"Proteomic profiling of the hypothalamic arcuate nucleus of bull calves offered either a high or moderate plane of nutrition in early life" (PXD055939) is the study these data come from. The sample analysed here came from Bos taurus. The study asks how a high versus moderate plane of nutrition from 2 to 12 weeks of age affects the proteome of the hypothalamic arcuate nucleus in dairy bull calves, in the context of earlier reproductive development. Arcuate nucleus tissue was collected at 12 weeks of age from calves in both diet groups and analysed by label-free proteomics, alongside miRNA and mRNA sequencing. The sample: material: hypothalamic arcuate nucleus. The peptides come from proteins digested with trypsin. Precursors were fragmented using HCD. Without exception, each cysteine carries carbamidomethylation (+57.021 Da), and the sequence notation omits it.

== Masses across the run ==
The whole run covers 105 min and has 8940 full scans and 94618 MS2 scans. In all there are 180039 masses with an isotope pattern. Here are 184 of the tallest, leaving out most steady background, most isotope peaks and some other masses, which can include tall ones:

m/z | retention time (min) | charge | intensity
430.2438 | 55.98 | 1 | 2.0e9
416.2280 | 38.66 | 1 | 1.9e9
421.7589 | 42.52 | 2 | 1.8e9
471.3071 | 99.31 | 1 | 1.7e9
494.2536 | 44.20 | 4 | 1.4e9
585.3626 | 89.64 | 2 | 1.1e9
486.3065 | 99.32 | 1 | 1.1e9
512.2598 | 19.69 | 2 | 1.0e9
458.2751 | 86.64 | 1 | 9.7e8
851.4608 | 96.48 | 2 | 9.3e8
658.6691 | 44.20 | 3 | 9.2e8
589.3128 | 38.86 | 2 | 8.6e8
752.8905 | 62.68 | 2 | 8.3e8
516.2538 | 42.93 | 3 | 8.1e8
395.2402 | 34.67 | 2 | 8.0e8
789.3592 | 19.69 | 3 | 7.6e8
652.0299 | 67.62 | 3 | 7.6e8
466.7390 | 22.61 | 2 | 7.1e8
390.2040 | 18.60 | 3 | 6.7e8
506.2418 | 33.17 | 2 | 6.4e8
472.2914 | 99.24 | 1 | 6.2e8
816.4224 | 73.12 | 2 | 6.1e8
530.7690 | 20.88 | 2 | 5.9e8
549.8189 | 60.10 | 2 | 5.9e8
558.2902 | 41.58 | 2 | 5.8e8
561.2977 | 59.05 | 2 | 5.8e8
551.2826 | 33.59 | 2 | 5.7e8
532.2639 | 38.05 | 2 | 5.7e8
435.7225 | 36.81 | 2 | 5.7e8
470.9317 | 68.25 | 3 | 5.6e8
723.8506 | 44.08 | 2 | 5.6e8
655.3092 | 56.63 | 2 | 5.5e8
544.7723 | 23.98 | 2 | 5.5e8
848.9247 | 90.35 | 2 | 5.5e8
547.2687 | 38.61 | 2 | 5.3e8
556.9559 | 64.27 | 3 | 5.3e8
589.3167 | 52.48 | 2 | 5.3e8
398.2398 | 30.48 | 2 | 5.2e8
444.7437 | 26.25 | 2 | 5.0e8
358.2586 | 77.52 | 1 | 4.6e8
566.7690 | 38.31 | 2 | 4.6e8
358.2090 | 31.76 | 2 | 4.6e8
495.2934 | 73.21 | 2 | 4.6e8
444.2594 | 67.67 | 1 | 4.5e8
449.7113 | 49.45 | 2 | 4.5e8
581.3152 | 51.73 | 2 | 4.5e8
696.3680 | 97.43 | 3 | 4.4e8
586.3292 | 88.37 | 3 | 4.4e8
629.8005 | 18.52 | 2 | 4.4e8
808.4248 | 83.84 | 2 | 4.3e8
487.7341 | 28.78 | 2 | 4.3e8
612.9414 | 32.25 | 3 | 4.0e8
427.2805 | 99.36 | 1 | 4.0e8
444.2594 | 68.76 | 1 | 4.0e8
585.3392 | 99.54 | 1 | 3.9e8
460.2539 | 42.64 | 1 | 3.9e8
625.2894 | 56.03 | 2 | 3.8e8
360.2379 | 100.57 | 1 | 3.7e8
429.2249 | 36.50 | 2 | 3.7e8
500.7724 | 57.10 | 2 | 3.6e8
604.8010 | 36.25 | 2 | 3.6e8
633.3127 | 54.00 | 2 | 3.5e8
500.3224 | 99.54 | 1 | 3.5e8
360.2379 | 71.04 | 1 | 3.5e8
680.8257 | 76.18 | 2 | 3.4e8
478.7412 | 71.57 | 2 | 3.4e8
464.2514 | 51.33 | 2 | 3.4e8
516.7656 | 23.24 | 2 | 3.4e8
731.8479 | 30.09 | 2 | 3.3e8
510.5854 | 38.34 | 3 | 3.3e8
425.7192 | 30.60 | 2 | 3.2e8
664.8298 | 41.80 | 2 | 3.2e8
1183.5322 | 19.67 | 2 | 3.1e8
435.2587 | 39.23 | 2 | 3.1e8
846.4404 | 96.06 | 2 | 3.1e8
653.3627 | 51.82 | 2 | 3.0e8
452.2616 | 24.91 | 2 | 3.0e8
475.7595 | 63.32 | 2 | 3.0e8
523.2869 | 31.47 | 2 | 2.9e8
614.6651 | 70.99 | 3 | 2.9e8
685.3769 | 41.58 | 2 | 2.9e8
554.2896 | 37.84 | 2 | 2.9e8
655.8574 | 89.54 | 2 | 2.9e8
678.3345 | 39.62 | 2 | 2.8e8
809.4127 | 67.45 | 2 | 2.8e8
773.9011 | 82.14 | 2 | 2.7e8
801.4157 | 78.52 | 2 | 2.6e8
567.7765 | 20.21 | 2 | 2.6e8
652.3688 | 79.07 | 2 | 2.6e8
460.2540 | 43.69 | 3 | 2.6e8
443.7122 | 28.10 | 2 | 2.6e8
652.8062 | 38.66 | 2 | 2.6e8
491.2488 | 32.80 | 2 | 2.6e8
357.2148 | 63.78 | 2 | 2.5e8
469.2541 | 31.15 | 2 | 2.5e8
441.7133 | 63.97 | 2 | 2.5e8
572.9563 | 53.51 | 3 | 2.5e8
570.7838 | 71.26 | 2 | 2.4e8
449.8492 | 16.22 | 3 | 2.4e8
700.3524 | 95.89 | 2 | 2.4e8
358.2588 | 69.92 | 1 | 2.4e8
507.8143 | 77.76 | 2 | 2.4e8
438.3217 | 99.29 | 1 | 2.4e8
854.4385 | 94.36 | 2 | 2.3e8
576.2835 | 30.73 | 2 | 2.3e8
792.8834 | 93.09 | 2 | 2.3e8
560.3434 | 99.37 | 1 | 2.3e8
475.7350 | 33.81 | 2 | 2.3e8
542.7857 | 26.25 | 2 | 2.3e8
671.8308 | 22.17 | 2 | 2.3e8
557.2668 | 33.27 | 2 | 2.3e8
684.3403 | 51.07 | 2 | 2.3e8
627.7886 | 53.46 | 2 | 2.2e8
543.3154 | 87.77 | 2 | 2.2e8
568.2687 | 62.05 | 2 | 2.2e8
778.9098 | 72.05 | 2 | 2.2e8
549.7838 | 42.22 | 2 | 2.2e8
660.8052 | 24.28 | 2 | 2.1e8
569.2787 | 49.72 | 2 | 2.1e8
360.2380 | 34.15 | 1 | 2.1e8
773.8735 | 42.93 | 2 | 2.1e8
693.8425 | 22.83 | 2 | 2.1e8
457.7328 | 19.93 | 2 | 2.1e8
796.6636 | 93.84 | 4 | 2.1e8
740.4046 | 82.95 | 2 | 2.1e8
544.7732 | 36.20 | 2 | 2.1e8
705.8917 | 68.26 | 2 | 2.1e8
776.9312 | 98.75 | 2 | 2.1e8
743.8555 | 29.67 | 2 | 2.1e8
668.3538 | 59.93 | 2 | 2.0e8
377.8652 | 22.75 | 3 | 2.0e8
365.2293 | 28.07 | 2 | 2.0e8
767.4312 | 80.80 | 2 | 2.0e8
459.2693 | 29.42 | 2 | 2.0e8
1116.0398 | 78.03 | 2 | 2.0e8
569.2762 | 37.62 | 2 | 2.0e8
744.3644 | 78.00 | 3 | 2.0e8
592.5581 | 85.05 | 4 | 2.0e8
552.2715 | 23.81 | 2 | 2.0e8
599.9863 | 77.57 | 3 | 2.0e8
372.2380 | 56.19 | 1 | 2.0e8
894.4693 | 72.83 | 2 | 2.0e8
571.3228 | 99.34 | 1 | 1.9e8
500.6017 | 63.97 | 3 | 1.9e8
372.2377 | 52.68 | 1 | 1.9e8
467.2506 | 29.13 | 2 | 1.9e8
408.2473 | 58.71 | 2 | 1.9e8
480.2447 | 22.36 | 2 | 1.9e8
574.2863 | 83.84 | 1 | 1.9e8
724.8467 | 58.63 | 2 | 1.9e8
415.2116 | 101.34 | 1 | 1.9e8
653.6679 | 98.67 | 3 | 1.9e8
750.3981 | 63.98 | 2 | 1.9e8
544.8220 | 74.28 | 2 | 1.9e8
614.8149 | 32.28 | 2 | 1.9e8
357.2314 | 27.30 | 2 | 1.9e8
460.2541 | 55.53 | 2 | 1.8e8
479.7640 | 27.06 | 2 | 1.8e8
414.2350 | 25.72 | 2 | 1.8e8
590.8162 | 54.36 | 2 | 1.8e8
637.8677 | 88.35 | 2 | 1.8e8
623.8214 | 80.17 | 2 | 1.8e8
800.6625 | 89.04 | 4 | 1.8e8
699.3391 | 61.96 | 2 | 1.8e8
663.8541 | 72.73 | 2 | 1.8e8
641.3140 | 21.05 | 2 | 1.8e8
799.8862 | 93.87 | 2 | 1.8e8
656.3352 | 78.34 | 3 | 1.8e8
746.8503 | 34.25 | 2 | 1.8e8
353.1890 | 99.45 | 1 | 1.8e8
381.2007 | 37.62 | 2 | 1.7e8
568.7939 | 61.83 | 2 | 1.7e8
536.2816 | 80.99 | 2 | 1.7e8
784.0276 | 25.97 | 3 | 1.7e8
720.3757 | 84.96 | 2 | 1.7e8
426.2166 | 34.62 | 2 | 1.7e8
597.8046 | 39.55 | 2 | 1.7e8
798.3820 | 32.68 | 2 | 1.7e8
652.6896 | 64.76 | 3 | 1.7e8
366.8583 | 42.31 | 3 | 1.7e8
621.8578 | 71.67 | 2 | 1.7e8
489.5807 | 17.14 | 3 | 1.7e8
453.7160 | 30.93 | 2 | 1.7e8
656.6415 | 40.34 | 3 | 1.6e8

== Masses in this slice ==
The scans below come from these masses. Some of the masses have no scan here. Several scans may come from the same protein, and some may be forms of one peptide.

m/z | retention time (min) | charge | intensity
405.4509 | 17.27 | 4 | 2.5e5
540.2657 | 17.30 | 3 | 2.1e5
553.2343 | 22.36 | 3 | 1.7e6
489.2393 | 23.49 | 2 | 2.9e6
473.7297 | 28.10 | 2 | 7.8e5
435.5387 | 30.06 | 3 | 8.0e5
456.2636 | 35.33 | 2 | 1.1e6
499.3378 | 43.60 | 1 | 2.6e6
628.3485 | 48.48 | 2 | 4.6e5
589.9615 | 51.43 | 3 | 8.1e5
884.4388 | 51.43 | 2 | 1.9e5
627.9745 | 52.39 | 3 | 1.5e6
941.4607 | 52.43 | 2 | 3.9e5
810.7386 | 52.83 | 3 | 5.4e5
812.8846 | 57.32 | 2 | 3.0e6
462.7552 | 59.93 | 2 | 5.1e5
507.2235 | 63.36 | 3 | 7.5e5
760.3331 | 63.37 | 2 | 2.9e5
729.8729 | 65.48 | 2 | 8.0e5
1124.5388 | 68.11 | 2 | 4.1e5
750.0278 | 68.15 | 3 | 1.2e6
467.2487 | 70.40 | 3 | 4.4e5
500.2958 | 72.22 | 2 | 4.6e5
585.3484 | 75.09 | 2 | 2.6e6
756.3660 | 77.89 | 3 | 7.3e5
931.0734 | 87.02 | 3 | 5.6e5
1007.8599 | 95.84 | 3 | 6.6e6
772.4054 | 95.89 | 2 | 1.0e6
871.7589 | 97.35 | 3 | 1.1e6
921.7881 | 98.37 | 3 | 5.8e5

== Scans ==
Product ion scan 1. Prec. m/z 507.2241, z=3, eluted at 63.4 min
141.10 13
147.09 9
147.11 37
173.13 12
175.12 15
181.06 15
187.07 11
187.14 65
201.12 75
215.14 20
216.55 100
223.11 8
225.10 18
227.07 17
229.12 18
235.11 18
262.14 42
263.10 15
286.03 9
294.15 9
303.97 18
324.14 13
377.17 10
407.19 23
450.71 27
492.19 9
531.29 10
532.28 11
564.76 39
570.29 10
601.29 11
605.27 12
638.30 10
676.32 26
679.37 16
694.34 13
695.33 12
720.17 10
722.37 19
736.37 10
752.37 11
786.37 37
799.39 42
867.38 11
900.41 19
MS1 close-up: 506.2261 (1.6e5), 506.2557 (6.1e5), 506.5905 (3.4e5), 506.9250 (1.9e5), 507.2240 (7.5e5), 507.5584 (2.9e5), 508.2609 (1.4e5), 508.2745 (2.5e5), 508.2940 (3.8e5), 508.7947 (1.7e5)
Marked peaks: {"147.11": "y1 +K", "262.14": "y2 +D", "377.17": "y3 +D", "492.19": "y4 +D", "605.27": "y5 +L", "676.32": "y6 +A", "407.19": "y7^2 +H", "900.41": "y8 +S", "450.71": "y8^2", "564.76": "y10^2 +DL", "638.30": "y11^2 +F", "227.07": "b2-18"}
Putative IDs: {"EDFDLSHALDDDK": 0.99}

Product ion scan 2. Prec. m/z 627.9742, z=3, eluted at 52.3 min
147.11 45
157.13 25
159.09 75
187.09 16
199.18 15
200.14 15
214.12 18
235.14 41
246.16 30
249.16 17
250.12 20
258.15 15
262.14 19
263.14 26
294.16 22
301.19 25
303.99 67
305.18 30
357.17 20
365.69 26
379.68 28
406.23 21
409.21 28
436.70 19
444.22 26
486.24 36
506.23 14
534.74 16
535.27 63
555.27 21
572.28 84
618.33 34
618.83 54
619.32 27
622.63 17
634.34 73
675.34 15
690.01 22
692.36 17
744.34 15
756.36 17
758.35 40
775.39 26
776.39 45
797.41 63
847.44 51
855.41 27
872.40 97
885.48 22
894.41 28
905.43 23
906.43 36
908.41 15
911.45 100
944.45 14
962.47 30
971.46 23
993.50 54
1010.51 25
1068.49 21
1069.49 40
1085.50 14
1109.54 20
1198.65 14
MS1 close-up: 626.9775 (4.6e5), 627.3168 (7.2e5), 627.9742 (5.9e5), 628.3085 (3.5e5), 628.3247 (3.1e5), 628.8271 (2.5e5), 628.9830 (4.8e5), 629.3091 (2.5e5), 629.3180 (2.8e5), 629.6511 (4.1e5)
Marked peaks: {"147.11": "y1 +K", "305.18": "y3 +SA", "406.23": "y4 +T", "535.27": "y5 +E", "634.34": "y6 +V", "797.41": "y7 +Y", "911.45": "y8 +N", "1010.51": "y9 +V", "444.22": "b4", "572.28": "b5 +Q", "758.35": "b6 +W", "379.68": "b6^2", "872.40": "b7 +N", "436.70": "b7^2", "971.46": "b8 +V", "486.24": "b8^2", "1085.50": "b9 +N", "200.14": "y2-18", "894.41": "y8-17", "993.50": "y9-17", "1068.49": "b9-17", "534.74": "b9-17^2", "214.12": "internal-NV", "235.14": "internal-YV-28", "263.14": "internal-YV", "159.09": "Imm-W"}
Putative IDs: {"TRADQWNVNYVETSAK": 0.99}

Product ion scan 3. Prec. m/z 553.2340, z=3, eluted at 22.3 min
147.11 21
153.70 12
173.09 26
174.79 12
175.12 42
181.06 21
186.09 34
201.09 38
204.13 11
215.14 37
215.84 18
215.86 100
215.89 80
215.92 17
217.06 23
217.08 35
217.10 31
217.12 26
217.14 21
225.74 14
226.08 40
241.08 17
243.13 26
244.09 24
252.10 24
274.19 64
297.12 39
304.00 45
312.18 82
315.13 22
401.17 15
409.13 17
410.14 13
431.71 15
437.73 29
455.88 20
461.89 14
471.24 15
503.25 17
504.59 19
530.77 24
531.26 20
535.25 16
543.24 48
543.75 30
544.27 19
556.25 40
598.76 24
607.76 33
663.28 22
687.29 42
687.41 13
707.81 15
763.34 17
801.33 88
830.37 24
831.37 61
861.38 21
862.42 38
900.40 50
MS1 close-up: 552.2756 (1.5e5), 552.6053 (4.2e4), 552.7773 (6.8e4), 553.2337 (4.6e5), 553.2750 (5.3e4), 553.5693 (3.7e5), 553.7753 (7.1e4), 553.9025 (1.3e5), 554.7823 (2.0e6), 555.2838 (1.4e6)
Marked peaks: {"175.12": "y1 +R", "312.18": "y2 +H", "556.25": "y4 +EN(+0.98)", "687.29": "y5 +M", "801.33": "y6 +N", "401.17": "y6^2", "900.40": "y7 +V", "543.24": "y9^2 +GQ", "607.76": "y10^2 +E", "707.81": "y12^2 +AE", "244.09": "b2 +EN", "315.13": "b3 +A", "598.76": "y10-18^2", "663.28": "y11-18^2", "226.08": "b2-18", "297.12": "b3-18"}
Putative IDs: {"ENAEEGQVNMEN(+0.98)HR": 0.98}

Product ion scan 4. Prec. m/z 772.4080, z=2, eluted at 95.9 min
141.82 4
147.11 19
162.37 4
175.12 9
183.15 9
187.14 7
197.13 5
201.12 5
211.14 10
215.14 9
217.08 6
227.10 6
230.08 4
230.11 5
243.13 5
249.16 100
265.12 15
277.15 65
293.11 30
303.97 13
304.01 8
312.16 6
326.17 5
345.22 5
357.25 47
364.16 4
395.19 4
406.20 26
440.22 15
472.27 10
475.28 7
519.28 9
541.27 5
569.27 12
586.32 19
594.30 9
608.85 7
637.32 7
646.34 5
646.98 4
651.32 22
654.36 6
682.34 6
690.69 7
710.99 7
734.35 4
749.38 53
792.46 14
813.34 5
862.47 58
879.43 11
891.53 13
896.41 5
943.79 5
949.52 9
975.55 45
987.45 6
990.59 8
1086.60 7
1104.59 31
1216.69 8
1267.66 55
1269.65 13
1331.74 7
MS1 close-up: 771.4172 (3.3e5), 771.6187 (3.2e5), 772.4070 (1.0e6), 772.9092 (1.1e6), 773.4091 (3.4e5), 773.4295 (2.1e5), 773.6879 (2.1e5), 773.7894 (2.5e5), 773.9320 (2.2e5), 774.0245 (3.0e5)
Marked peaks: {"147.11": "y1 +K", "357.25": "y3 +PI", "472.27": "y4 +D", "586.32": "y5 +N", "749.38": "y6 +Y", "862.47": "y7 +L", "975.55": "y8 +L", "1104.59": "y9 +E", "1267.66": "y10 +Y", "277.15": "b2 +YL", "440.22": "b3 +Y", "569.27": "b4 +E", "682.34": "b5 +L", "249.16": "a2", "541.27": "a4", "183.15": "internal-PI-28", "211.14": "internal-PI", "215.14": "internal-EL-28", "230.08": "internal-ND", "243.13": "internal-EL", "265.12": "internal-YE-28", "293.11": "internal-YE", "326.17": "internal-DPI", "406.20": "internal-LYE", "519.28": "internal-LYEL"}
Putative IDs: {"YLYELLYNDPIK": 0.99}

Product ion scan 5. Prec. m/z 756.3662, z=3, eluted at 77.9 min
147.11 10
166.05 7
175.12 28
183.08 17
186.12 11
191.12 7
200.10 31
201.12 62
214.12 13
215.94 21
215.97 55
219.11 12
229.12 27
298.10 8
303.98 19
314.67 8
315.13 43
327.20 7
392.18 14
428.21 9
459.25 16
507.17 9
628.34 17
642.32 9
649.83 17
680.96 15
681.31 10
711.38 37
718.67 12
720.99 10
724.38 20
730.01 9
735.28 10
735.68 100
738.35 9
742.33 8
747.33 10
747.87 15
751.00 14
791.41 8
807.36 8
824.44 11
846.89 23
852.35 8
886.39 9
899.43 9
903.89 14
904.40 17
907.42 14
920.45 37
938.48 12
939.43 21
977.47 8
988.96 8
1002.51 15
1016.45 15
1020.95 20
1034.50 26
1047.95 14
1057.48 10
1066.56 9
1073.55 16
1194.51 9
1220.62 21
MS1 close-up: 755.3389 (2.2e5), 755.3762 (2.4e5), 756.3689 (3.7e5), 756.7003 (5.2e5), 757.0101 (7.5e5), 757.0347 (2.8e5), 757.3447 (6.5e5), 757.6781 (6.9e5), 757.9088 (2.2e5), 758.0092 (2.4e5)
Marked peaks: {"147.11": "y1 +K", "459.25": "y4 +PSQ", "1002.51": "y9", "1073.55": "y10 +A", "1220.62": "y11 +F", "846.89": "y15^2", "920.45": "y16^2 +F", "1034.50": "y18^2 +DI", "200.10": "b2 +AQ", "315.13": "b3 +D", "428.21": "b4 +I", "1194.51": "b10", "183.08": "b2-17", "298.10": "b3-17", "507.17": "internal-FEDD"}
Putative IDs: {"AQDIFEDDIFATEANKPSQK": 0.90}

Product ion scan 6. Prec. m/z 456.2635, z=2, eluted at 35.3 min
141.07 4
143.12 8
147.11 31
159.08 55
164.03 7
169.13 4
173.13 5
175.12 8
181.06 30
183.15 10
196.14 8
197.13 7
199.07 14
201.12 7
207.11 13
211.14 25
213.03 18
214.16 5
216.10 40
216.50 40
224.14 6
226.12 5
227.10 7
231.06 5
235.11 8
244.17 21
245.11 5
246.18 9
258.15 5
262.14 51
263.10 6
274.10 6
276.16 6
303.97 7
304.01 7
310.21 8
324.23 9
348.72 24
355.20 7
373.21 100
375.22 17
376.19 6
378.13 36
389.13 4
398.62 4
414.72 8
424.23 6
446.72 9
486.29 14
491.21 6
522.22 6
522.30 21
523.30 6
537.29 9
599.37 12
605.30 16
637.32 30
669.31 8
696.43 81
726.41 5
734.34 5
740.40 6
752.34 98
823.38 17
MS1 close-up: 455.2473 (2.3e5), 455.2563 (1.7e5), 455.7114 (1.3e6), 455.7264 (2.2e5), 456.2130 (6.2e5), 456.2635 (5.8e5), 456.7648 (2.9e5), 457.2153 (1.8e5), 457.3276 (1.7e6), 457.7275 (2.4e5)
Marked peaks: {"147.11": "y1 +K", "276.16": "y2 +E", "373.21": "y3 +P", "486.29": "y4 +I", "599.37": "y5 +L", "696.43": "y6 +P", "348.72": "y6^2", "216.10": "b2 +SQ", "258.15": "y2-18", "355.20": "y3-18", "199.07": "b2-17", "324.23": "internal-PLI"}
Putative IDs: {"SQPLIPEK": 0.99}
Likely interfering peptide: SADDFIDK, charge 2, m/z 455.71; its peaks: b2 159.08, y2 262.14, b3 274.10, y3 375.22, b4 389.13, y5 637.32, y6 752.34, y7 823.38

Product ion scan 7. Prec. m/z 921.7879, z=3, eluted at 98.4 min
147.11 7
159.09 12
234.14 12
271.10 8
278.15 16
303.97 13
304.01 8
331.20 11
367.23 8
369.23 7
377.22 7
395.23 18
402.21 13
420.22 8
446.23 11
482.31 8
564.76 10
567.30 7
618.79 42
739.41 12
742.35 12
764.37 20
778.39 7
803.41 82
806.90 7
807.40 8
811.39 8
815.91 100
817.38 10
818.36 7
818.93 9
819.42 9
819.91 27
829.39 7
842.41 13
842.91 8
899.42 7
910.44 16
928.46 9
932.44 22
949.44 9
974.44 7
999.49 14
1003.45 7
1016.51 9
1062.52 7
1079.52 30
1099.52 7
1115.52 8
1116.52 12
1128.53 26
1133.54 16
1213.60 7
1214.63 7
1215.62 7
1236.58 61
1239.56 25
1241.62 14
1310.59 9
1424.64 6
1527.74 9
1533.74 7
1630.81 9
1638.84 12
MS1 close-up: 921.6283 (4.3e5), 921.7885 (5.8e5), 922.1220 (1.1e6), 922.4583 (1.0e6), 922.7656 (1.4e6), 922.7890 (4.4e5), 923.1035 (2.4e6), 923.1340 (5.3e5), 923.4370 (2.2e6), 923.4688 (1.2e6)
Marked peaks: {"147.11": "y1 +K", "234.14": "y2 +S", "420.22": "y3 +W", "567.30": "y4 +F", "1236.58": "y10", "618.79": "y10^2", "1533.74": "y13 +PTV", "1630.81": "y14 +P", "815.91": "y14^2", "949.44": "b8", "1062.52": "b9 +L", "1133.54": "b10 +A", "1527.74": "b14", "402.21": "y3-18", "806.90": "y14-18^2", "807.40": "y14-17^2", "842.41": "y15-18^2", "842.91": "y15-17^2", "817.38": "b7-18", "818.36": "b7-17", "1115.52": "b10-18", "1116.52": "b10-17", "1213.60": "b11-17", "395.23": "internal-PPTV", "159.09": "Imm-W"}
Putative IDs: {"EDYNSLINLAPPTVPCGQQVFWSK": 0.90}
Likely interfering peptide: AYHEQLSVAEITNACFEPANQM(+15.99)VK, charge 3, m/z 922.77; its peaks: b6 742.35, y7 803.41, b8 928.46, y8 932.44, b9 999.49, y9 1079.52, b10 1128.53, y10 1239.56, b11 1241.62, y11 1310.59, y12 1424.64

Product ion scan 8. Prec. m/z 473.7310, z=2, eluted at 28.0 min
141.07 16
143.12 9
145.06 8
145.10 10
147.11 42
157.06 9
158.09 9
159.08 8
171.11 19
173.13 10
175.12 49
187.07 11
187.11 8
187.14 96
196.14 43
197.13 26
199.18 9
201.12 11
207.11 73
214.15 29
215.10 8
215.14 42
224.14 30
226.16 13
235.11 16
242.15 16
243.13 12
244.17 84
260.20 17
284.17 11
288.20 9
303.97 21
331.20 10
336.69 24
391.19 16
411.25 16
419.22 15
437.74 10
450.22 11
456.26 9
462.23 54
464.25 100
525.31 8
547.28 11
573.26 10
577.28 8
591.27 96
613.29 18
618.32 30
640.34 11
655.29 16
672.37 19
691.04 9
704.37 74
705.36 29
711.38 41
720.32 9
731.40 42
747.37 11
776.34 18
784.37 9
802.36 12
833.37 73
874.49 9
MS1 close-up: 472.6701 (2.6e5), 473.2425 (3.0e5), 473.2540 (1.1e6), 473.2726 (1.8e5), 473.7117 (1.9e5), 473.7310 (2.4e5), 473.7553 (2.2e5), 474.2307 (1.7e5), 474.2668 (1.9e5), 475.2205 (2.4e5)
Marked peaks: {"147.11": "y1 +K", "450.22": "y4 +DST", "613.29": "y5 +Y", "776.34": "y6 +Y", "833.37": "y7 +G", "171.11": "b2 +IG", "143.12": "a2"}
Putative IDs: {"IGYYDSTK": 0.85, "none of these": 0.15}

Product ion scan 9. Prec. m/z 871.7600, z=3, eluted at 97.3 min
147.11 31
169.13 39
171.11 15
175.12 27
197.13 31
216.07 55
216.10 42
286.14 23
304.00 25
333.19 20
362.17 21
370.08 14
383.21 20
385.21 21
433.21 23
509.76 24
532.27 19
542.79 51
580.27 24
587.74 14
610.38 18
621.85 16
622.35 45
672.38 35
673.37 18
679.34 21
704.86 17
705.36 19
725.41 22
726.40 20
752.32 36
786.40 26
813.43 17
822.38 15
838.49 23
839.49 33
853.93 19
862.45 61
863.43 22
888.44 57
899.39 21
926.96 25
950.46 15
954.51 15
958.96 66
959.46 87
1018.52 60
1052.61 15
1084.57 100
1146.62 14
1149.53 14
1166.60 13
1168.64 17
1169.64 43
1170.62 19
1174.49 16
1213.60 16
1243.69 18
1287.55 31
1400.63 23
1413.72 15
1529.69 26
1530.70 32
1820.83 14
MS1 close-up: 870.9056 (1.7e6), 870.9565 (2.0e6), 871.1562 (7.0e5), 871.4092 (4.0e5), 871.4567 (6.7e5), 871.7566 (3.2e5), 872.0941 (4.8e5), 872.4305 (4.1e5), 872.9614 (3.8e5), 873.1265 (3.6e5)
Marked peaks: {"147.11": "y1 +K", "333.19": "y2 +W", "672.38": "y5 +PIE", "888.44": "y7 +SE", "1084.57": "y9 +PV", "542.79": "y9^2", "1213.60": "y10 +E", "362.17": "b3 +VDF", "433.21": "b4 +A", "1174.49": "b10", "587.74": "b10^2", "1287.55": "b11 +L", "1400.63": "b12 +L", "1529.69": "b13 +E", "1530.70": "b13+i"}
Putative IDs: {"VDFALSCHEDLLEPVSEPIEWK": 0.90}

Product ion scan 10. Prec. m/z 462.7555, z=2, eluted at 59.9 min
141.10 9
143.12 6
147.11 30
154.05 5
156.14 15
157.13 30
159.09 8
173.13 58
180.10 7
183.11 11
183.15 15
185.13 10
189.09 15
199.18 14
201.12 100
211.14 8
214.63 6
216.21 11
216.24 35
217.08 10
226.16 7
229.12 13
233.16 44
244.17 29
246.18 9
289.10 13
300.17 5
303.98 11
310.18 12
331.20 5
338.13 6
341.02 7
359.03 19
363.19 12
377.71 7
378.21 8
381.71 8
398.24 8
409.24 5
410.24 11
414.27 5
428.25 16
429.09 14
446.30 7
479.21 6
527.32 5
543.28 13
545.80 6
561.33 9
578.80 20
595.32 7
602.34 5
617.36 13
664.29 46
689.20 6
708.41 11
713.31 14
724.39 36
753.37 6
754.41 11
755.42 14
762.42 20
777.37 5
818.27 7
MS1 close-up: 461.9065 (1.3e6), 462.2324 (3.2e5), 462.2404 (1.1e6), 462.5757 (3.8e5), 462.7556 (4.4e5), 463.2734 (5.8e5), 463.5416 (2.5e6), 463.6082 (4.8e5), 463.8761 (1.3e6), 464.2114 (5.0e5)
Marked peaks: {"147.11": "y1 +K", "246.18": "y2 +V", "446.30": "y4 +SL", "561.33": "y5 +D", "724.39": "y6 +Y", "201.12": "b2 +SL", "479.21": "b4 +YD", "183.11": "b2-18", "173.13": "a2"}
Putative IDs: {"SLYDSLVK": 0.98}

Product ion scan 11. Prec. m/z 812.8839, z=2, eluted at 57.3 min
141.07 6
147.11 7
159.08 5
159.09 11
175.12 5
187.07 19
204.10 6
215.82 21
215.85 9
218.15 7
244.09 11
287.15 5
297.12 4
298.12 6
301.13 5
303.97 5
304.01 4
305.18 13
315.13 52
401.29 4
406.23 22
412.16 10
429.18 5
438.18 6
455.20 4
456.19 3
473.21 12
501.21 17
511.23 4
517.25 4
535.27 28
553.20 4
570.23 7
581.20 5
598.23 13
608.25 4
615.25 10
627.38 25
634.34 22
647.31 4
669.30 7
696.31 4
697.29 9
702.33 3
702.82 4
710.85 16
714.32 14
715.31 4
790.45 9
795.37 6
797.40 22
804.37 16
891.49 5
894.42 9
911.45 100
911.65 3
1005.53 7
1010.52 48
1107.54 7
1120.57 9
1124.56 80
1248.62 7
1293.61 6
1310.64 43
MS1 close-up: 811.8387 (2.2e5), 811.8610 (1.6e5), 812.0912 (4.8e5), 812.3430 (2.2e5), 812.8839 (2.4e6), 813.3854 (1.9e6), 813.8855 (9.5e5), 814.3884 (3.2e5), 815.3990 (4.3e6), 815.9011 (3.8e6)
Relative to scan 2, the neutral mass is about 257.15 Da lighter. Recurring here: scan 2's y1, y3, y4, y5, y6, y7, y8 and y9. Shifted by that mass: scan 2's b4 to 187.07 (b2 here), b5 to 315.13 (b3 here), b6 to 501.21 (b4 here), b7 to 615.25 (b5 here), b8 to 714.32 (b6 here).
Marked peaks: {"147.11": "y1 +K", "218.15": "y2 +A", "305.18": "y3 +S", "406.23": "y4 +T", "535.27": "y5 +E", "634.34": "y6 +V", "797.40": "y7 +Y", "911.45": "y8 +N", "1010.52": "y9 +V", "1124.56": "y10 +N", "1310.64": "y11 +W", "187.07": "b2 +AD", "315.13": "b3 +Q", "501.21": "b4 +W", "615.25": "b5 +N", "714.32": "b6 +V", "894.42": "y8-17", "1107.54": "y10-17", "1293.61": "y11-17", "647.31": "y11-17^2", "710.85": "y12-18^2", "297.12": "b3-18", "598.23": "b5-17", "696.31": "b6-18", "697.29": "b6-17", "159.08": "a2", "473.21": "a4", "804.37": "parent-17^2", "244.09": "internal-DQ", "301.13": "internal-WN", "159.09": "Imm-W"}
Putative IDs: {"ADQWNVNYVETSAK": 0.99}

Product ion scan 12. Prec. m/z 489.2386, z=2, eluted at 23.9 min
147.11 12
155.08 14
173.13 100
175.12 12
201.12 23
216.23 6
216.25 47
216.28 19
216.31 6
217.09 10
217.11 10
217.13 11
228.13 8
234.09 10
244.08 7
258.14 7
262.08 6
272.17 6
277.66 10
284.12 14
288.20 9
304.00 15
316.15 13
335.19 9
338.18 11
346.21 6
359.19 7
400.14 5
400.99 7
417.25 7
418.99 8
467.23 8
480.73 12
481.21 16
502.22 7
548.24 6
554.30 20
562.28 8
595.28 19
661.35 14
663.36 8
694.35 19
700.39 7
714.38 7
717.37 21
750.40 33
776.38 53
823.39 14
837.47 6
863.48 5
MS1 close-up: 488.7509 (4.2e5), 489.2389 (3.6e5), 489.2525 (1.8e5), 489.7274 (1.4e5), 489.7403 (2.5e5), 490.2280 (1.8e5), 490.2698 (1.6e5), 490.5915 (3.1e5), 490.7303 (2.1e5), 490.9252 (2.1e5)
Marked peaks: {"175.12": "y1 +R", "338.18": "y2 +Y", "467.23": "y3 +E", "595.28": "y4 +Q", "694.35": "y5 +V", "823.39": "y6 +E", "155.08": "b2 +GP", "284.12": "b3 +E"}
Putative IDs: {"GPEVQEYR": 0.99}
Likely interfering peptide: SIDVSEAQK, charge 2, m/z 488.75; its peaks: y1 147.11, b2 201.12, b3 316.15, y5 562.28, y6 661.35, y7 776.38

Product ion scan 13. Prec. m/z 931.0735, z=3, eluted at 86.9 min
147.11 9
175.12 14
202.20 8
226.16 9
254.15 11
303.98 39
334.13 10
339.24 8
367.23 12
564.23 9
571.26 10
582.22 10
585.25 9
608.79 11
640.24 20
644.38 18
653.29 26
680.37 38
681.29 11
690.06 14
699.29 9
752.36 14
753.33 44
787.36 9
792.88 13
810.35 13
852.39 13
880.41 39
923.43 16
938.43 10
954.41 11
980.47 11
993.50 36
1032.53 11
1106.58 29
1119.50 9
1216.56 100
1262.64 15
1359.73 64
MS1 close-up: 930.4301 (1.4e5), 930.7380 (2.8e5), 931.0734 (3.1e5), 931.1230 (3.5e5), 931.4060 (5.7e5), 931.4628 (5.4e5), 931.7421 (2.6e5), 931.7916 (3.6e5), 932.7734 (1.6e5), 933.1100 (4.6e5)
Marked peaks: {"147.11": "y1 +K", "640.24": "y5", "753.33": "y6 +L", "852.39": "y7 +V", "980.47": "y9 +GA", "582.22": "b5", "681.29": "b6 +V", "810.35": "b7 +E", "923.43": "b8 +I", "653.29": "a6"}
Putative IDs: {"YDATMVEINPMVEDSDGAVLCM(+15.99)DAK with an M+1 precursor": 0.90}

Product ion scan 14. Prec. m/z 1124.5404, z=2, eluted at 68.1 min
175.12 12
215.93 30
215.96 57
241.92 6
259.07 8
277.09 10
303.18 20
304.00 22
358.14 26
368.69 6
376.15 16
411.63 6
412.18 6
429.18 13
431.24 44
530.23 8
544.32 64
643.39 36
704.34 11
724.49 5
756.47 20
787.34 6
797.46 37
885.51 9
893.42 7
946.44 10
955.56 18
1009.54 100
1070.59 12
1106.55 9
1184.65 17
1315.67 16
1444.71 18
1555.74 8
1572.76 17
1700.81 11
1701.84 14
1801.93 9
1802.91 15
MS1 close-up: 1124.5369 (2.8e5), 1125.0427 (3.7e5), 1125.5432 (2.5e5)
Marked peaks: {"175.12": "y1 +R", "303.18": "y2 +Q", "431.24": "y3 +Q", "544.32": "y4 +L", "643.39": "y5 +V", "756.47": "y6 +L", "955.56": "y8 +AQ", "1070.59": "y9 +D", "1184.65": "y10 +N", "1315.67": "y11 +M", "1444.71": "y12 +E", "1572.76": "y13 +Q", "1700.81": "y14 +Q", "277.09": "b2 +EM(+15.99)", "376.15": "b3 +V", "1555.74": "y13-17", "259.07": "b2-18", "358.14": "b3-18", "429.18": "b4-18", "530.23": "b5-18", "787.34": "b7-17"}
Putative IDs: {"EM(+15.99)VATQQEMNDAQLVLQQR": 0.99}

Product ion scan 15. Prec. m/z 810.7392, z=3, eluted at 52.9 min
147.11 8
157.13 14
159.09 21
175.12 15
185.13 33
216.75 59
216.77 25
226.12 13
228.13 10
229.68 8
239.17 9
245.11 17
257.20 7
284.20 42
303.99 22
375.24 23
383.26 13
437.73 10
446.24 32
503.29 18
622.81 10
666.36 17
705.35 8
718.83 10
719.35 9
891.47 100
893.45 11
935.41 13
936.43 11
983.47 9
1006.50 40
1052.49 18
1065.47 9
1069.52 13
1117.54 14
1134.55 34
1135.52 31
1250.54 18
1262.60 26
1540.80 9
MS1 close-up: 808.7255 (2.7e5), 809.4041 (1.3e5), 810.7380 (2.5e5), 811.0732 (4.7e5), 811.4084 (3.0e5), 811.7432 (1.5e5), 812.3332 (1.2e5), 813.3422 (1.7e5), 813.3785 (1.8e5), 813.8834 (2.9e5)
Marked peaks: {"175.12": "y1 +R", "375.24": "y3 +SL", "503.29": "y4 +Q", "666.36": "y5 +Y", "891.47": "y7 +PQ", "446.24": "y7^2", "1006.50": "y8 +D", "1134.55": "y9 +Q", "1262.60": "y10 +Q", "185.13": "b2 +AL", "284.20": "b3 +V", "383.26": "b4 +V", "1069.52": "b10", "437.73": "y7-17^2", "622.81": "y10-18^2", "1052.49": "b10-17", "157.13": "a2", "226.12": "internal-PQ", "228.13": "internal-QV"}
Putative IDs: {"ALVVNQDNSQVQQDPQYQSLR": 0.99}

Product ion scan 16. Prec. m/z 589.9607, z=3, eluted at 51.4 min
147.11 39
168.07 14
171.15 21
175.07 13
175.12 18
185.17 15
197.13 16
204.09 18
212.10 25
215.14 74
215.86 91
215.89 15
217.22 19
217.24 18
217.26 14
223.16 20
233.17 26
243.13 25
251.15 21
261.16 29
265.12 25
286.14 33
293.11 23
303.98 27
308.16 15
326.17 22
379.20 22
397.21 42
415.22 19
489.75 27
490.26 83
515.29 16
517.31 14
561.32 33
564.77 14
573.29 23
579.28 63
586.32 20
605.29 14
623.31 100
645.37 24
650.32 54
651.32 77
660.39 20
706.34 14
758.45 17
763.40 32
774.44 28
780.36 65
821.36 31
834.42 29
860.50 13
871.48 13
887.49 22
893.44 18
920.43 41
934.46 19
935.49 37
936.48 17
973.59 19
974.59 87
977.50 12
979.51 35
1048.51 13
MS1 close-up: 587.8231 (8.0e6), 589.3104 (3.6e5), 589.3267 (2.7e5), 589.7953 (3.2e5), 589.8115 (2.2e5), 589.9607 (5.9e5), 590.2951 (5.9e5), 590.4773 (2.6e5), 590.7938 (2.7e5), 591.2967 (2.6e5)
Marked peaks: {"147.11": "y1 +K", "561.32": "y5", "660.39": "y6 +V", "774.44": "y7 +N", "934.46": "y8 +C", "1048.51": "y9 +N", "573.29": "y10^2 +P", "251.15": "b2 +HI", "623.31": "b6", "834.42": "b8 +PN", "564.77": "y10-17^2", "605.29": "b6-18", "223.16": "a2"}
Putative IDs: {"HIGSIDPNCNVSEVVK": 0.99}
Likely interfering peptide: EITALAPSTM(+15.99)K, charge 2, m/z 589.31; its peaks: b2 243.13, b4 415.22, y5 579.28, y6 650.32, y7 763.40, y9 935.49

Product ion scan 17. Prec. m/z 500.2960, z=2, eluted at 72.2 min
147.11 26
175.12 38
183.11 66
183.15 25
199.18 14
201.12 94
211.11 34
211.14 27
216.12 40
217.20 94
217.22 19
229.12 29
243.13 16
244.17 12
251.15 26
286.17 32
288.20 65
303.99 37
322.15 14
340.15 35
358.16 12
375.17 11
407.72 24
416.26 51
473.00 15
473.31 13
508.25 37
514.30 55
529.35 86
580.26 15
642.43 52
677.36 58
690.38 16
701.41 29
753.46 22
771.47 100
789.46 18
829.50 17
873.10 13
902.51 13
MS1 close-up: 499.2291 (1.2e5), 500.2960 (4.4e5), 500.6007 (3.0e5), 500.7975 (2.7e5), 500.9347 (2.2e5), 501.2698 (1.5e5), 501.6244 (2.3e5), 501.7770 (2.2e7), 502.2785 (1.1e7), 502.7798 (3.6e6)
Marked peaks: {"175.12": "y1 +R", "288.20": "y2 +L", "416.26": "y3 +Q", "529.35": "y4 +L", "642.43": "y5 +L", "771.47": "y6 +E", "229.12": "b2 +EV", "358.16": "b3 +E", "753.46": "y6-18", "211.11": "b2-18", "340.15": "b3-18", "201.12": "a2", "243.13": "internal-EL"}
Putative IDs: {"EVELLQLR": 0.95}

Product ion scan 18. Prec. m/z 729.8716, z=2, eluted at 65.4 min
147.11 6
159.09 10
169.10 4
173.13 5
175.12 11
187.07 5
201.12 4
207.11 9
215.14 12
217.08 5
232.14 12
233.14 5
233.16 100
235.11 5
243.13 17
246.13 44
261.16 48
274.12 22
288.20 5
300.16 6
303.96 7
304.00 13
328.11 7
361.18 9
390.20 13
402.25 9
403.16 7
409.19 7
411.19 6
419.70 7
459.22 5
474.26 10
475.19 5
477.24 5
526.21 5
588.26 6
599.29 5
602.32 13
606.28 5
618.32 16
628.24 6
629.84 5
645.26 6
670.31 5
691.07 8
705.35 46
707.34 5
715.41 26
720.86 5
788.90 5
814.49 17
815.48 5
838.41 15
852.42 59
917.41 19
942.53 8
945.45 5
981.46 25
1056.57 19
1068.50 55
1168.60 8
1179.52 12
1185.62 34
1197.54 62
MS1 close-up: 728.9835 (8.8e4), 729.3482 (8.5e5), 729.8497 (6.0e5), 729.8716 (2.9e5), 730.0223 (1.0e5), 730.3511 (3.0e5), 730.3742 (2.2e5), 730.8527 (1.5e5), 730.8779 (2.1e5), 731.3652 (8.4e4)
Marked peaks: {"175.12": "y1 +R", "232.14": "y2 +G", "361.18": "y3 +E", "474.26": "y4 +L", "602.32": "y5 +Q", "715.41": "y6 +L", "814.49": "y7 +V", "942.53": "y8 +Q", "1056.57": "y9 +N", "1185.62": "y10 +E", "274.12": "b2 +CI", "403.16": "b3 +E", "645.26": "b5 +NQ", "1168.60": "y10-17", "628.24": "b5-17", "246.13": "a2", "720.86": "parent-18^2", "300.16": "internal-LEG"}
Putative IDs: {"CIENQVLQLEGR": 0.99}

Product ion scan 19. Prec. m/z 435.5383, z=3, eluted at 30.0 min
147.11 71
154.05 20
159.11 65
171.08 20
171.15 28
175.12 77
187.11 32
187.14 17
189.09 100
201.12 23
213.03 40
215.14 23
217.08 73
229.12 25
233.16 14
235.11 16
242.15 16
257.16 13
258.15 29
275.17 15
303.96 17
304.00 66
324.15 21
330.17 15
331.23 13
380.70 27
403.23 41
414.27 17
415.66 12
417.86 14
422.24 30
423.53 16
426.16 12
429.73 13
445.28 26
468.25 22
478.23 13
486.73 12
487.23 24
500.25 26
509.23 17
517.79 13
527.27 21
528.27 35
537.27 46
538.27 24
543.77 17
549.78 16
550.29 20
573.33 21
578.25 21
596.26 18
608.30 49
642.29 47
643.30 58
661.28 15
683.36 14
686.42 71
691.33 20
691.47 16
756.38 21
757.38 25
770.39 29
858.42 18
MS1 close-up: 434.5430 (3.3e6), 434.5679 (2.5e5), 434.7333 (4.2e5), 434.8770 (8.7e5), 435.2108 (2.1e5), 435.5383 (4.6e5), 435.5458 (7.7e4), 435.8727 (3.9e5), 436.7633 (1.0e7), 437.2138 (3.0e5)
Marked peaks: {"147.11": "y1 +K", "275.17": "y2 +Q", "422.24": "y3 +F", "537.27": "y4 +D", "608.30": "y5 +A", "324.15": "b2 +WH", "509.23": "b5 +GAG", "596.26": "b6 +S", "257.16": "y2-18", "258.15": "y2-17", "691.33": "y6-18", "578.25": "b6-18"}
Putative IDs: {"WHGAGSTADFQK": 0.99}

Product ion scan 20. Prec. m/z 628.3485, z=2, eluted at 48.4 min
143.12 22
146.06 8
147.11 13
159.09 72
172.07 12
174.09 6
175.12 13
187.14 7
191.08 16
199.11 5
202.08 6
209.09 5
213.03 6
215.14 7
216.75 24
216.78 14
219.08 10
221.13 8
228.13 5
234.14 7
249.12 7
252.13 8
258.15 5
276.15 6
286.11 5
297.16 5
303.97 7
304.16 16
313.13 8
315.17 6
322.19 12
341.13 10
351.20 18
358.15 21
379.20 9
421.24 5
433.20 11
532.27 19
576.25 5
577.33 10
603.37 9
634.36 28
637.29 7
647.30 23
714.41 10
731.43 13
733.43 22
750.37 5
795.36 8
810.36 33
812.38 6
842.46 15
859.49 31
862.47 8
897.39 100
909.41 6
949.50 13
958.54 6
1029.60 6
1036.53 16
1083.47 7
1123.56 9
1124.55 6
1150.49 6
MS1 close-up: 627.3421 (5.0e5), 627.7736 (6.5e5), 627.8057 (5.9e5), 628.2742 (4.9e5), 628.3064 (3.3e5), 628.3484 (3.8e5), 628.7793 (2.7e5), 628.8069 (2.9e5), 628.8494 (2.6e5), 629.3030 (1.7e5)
Marked peaks: {"147.11": "y1 +K", "276.15": "y2 +E", "603.37": "y5 +TLL", "731.43": "y6 +Q", "859.49": "y7 +Q", "1029.60": "y9 +AV", "258.15": "y2-18", "714.41": "y6-17", "842.46": "y7-17", "421.24": "y7-18^2", "209.09": "b2-18", "379.20": "b4-18", "199.11": "a2"}
Putative IDs: {"EPAVQQTLLEK": 0.99}

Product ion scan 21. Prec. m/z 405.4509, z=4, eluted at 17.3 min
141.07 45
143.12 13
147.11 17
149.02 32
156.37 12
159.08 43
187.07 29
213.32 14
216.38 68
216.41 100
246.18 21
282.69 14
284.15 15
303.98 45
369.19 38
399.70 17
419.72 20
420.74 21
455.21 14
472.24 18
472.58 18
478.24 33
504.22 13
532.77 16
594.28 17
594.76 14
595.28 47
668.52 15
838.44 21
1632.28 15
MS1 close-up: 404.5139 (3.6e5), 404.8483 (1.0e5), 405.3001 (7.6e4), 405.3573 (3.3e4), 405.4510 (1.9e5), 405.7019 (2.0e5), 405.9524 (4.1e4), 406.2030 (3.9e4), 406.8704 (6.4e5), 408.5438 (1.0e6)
Marked peaks: {"147.11": "y1 +K", "246.18": "y2 +V", "838.44": "y7", "419.72": "y7^2", "532.77": "y9^2 +PE", "478.24": "y12^3 +PRD", "187.07": "b2 +GE", "159.08": "a2", "369.19": "internal-PRD", "595.28": "internal-PRDPE"}
Putative IDs: {"GEPRDPEPTHQEVK": 0.90}

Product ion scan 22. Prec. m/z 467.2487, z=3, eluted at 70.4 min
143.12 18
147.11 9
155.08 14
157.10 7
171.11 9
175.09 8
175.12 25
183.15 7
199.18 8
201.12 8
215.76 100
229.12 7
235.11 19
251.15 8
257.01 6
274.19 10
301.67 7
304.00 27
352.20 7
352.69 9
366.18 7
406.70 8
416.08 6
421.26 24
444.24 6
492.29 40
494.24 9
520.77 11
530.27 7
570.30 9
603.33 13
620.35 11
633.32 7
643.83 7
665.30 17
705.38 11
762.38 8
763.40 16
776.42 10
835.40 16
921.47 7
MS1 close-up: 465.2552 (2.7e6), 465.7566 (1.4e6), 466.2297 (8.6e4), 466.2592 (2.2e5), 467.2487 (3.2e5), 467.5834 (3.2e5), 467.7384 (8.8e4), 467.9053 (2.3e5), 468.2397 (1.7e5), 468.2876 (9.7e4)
Marked peaks: {"175.12": "y1 +R", "274.19": "y2 +V", "421.26": "y3 +F", "492.29": "y4 +A", "620.35": "y5 +Q", "921.47": "y8 +TAE", "643.83": "y11^2 +DLH", "229.12": "b2 +LD", "603.33": "y5-17", "520.77": "y9-18^2", "762.38": "b7-18", "201.12": "a2", "352.20": "internal-LHT", "366.18": "internal-DLH"}
Putative IDs: {"LDLHTAEQAFVR": 0.99}

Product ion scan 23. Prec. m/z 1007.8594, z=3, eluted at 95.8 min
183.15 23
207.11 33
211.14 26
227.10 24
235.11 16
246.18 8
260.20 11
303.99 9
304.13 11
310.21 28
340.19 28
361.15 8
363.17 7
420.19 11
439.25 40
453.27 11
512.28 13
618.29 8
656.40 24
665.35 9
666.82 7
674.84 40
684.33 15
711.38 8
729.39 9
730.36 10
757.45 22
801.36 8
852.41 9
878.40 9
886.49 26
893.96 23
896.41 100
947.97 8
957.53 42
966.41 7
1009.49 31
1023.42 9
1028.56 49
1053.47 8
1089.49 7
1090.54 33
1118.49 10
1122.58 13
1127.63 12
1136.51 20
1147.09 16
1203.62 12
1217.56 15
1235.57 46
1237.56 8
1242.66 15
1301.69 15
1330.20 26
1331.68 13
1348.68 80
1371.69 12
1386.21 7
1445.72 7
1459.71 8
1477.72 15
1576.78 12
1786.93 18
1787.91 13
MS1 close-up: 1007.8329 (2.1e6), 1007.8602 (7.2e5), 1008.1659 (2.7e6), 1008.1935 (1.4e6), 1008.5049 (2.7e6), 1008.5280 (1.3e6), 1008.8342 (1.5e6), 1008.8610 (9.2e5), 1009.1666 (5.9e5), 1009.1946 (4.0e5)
Marked peaks: {"246.18": "y2 +VK", "656.40": "y6", "757.45": "y7 +T", "886.49": "y8 +E", "957.53": "y9 +A", "1028.56": "y10 +A", "1127.63": "y11 +V", "1242.66": "y12 +D", "1371.69": "y13 +E", "1090.54": "y22^2", "1147.09": "y23^2 +I", "1203.62": "y24^2 +L", "1301.69": "y26^2 +PV", "1330.20": "y27^2 +G", "235.11": "b2 +SF", "363.17": "b3 +Q", "420.19": "b4 +G", "729.39": "b7 +PVL", "947.97": "b19^2", "711.38": "b7-18", "207.11": "a2", "310.21": "internal-PVL"}
Putative IDs: {"SFQGPVLIGSSHGGVNIEDVAAETPEAIVK": 0.99}

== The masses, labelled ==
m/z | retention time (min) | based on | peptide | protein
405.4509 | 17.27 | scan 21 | GEPRDPEPTHQEVK | WASHC2A
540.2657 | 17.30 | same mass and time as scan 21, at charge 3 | GEPRDPEPTHQEVK | WASHC2A
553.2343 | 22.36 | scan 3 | ENAEEGQVNMEN(+0.98)HR | CD99
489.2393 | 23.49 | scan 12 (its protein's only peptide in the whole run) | GPEVQEYR | SFN (rests on one peptide)
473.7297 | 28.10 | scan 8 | IGYYDSTK | GABBR1
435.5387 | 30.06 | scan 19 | WHGAGSTADFQK | ADP-ribosyl cyclase/cyclic ADP-ribose hydrolase 1 (A0ABI0NSS5)
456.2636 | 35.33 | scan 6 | SQPLIPEK | WASHC2A
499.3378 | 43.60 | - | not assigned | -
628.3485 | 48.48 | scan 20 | EPAVQQTLLEK | CD99
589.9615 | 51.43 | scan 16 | HIGSIDPNCNVSEVVK | PDK2
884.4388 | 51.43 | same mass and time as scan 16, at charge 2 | HIGSIDPNCNVSEVVK | PDK2
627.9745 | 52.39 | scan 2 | TRADQWNVNYVETSAK | RALA
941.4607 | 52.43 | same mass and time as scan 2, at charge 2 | TRADQWNVNYVETSAK | RALA
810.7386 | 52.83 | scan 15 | ALVVNQDNSQVQQDPQYQSLR | SARS2
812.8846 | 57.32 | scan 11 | ADQWNVNYVETSAK | RALA
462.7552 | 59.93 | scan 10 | SLYDSLVK | CCDC88A
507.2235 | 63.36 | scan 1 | EDFDLSHALDDDK | CD99
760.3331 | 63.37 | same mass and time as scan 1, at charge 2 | EDFDLSHALDDDK | CD99
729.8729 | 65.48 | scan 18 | CIENQVLQLEGR | NADSYN1
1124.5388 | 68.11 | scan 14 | EM(+15.99)VATQQEMNDAQLVLQQR | NDUFB7
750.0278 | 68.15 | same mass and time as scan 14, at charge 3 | EM(+15.99)VATQQEMNDAQLVLQQR | NDUFB7
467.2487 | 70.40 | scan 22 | LDLHTAEQAFVR | WDR35
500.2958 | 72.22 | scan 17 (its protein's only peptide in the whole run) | EVELLQLR | AZI2 (rests on one peptide)
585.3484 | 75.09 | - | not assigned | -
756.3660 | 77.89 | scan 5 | AQDIFEDDIFATEANKPSQK | WASHC2A
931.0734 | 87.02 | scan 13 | YDATMVEINPMVEDSDGAVLCM(+15.99)DAK with an M+1 precursor | SUCLA2
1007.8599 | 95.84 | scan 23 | SFQGPVLIGSSHGGVNIEDVAAETPEAIVK | SUCLA2
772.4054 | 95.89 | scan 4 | YLYELLYNDPIK | GABBR1
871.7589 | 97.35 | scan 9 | VDFALSCHEDLLEPVSEPIEWK | NADSYN1
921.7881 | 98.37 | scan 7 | EDYNSLINLAPPTVPCGQQVFWSK | ADP-ribosyl cyclase/cyclic ADP-ribose hydrolase 1 (A0ABI0NSS5)

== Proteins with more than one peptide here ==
- Scans 1, 3 and 20: 3 peptides of CD99 molecule (CD99, A0A3Q1NN33). These scans cover residues 23-35, 159-172 and 176-186 of its 186 residues.
- Scans 2 and 11: 2 peptides of small monomeric GTPase (RALA, Q3ZCK2). These scans cover residues 144-159 of its 206 residues.
- Scans 4 and 8: 2 peptides of Gamma-aminobutyric acid type B receptor subunit 1 (GABBR1, F1MF15). These scans cover residues 228-239 and 550-557 of its 961 residues.
- Scans 5, 6 and 21: 3 peptides of WASH complex subunit 2A (WASHC2A, F1MTG3). These scans cover residues 640-653, 890-897 and 1223-1242 of its 1333 residues.
- Scans 7 and 19: 2 peptides of ADP-ribosyl cyclase/cyclic ADP-ribose hydrolase 1 (LOC101907622, A0ABI0NSS5). These scans cover residues 112-123 and 167-190 of its 348 residues.
- Scans 9 and 18: 2 peptides of Glutamine-dependent NAD(+) synthetase (NADSYN1, Q3ZBF0). These scans cover residues 303-324 and 686-697 of its 706 residues.
- Scans 13 and 23: 2 peptides of Succinate--CoA ligase [ADP-forming] subunit beta, mitochondrial (SUCLA2, Q148D5). These scans cover residues 176-205 and 250-274 of its 463 residues.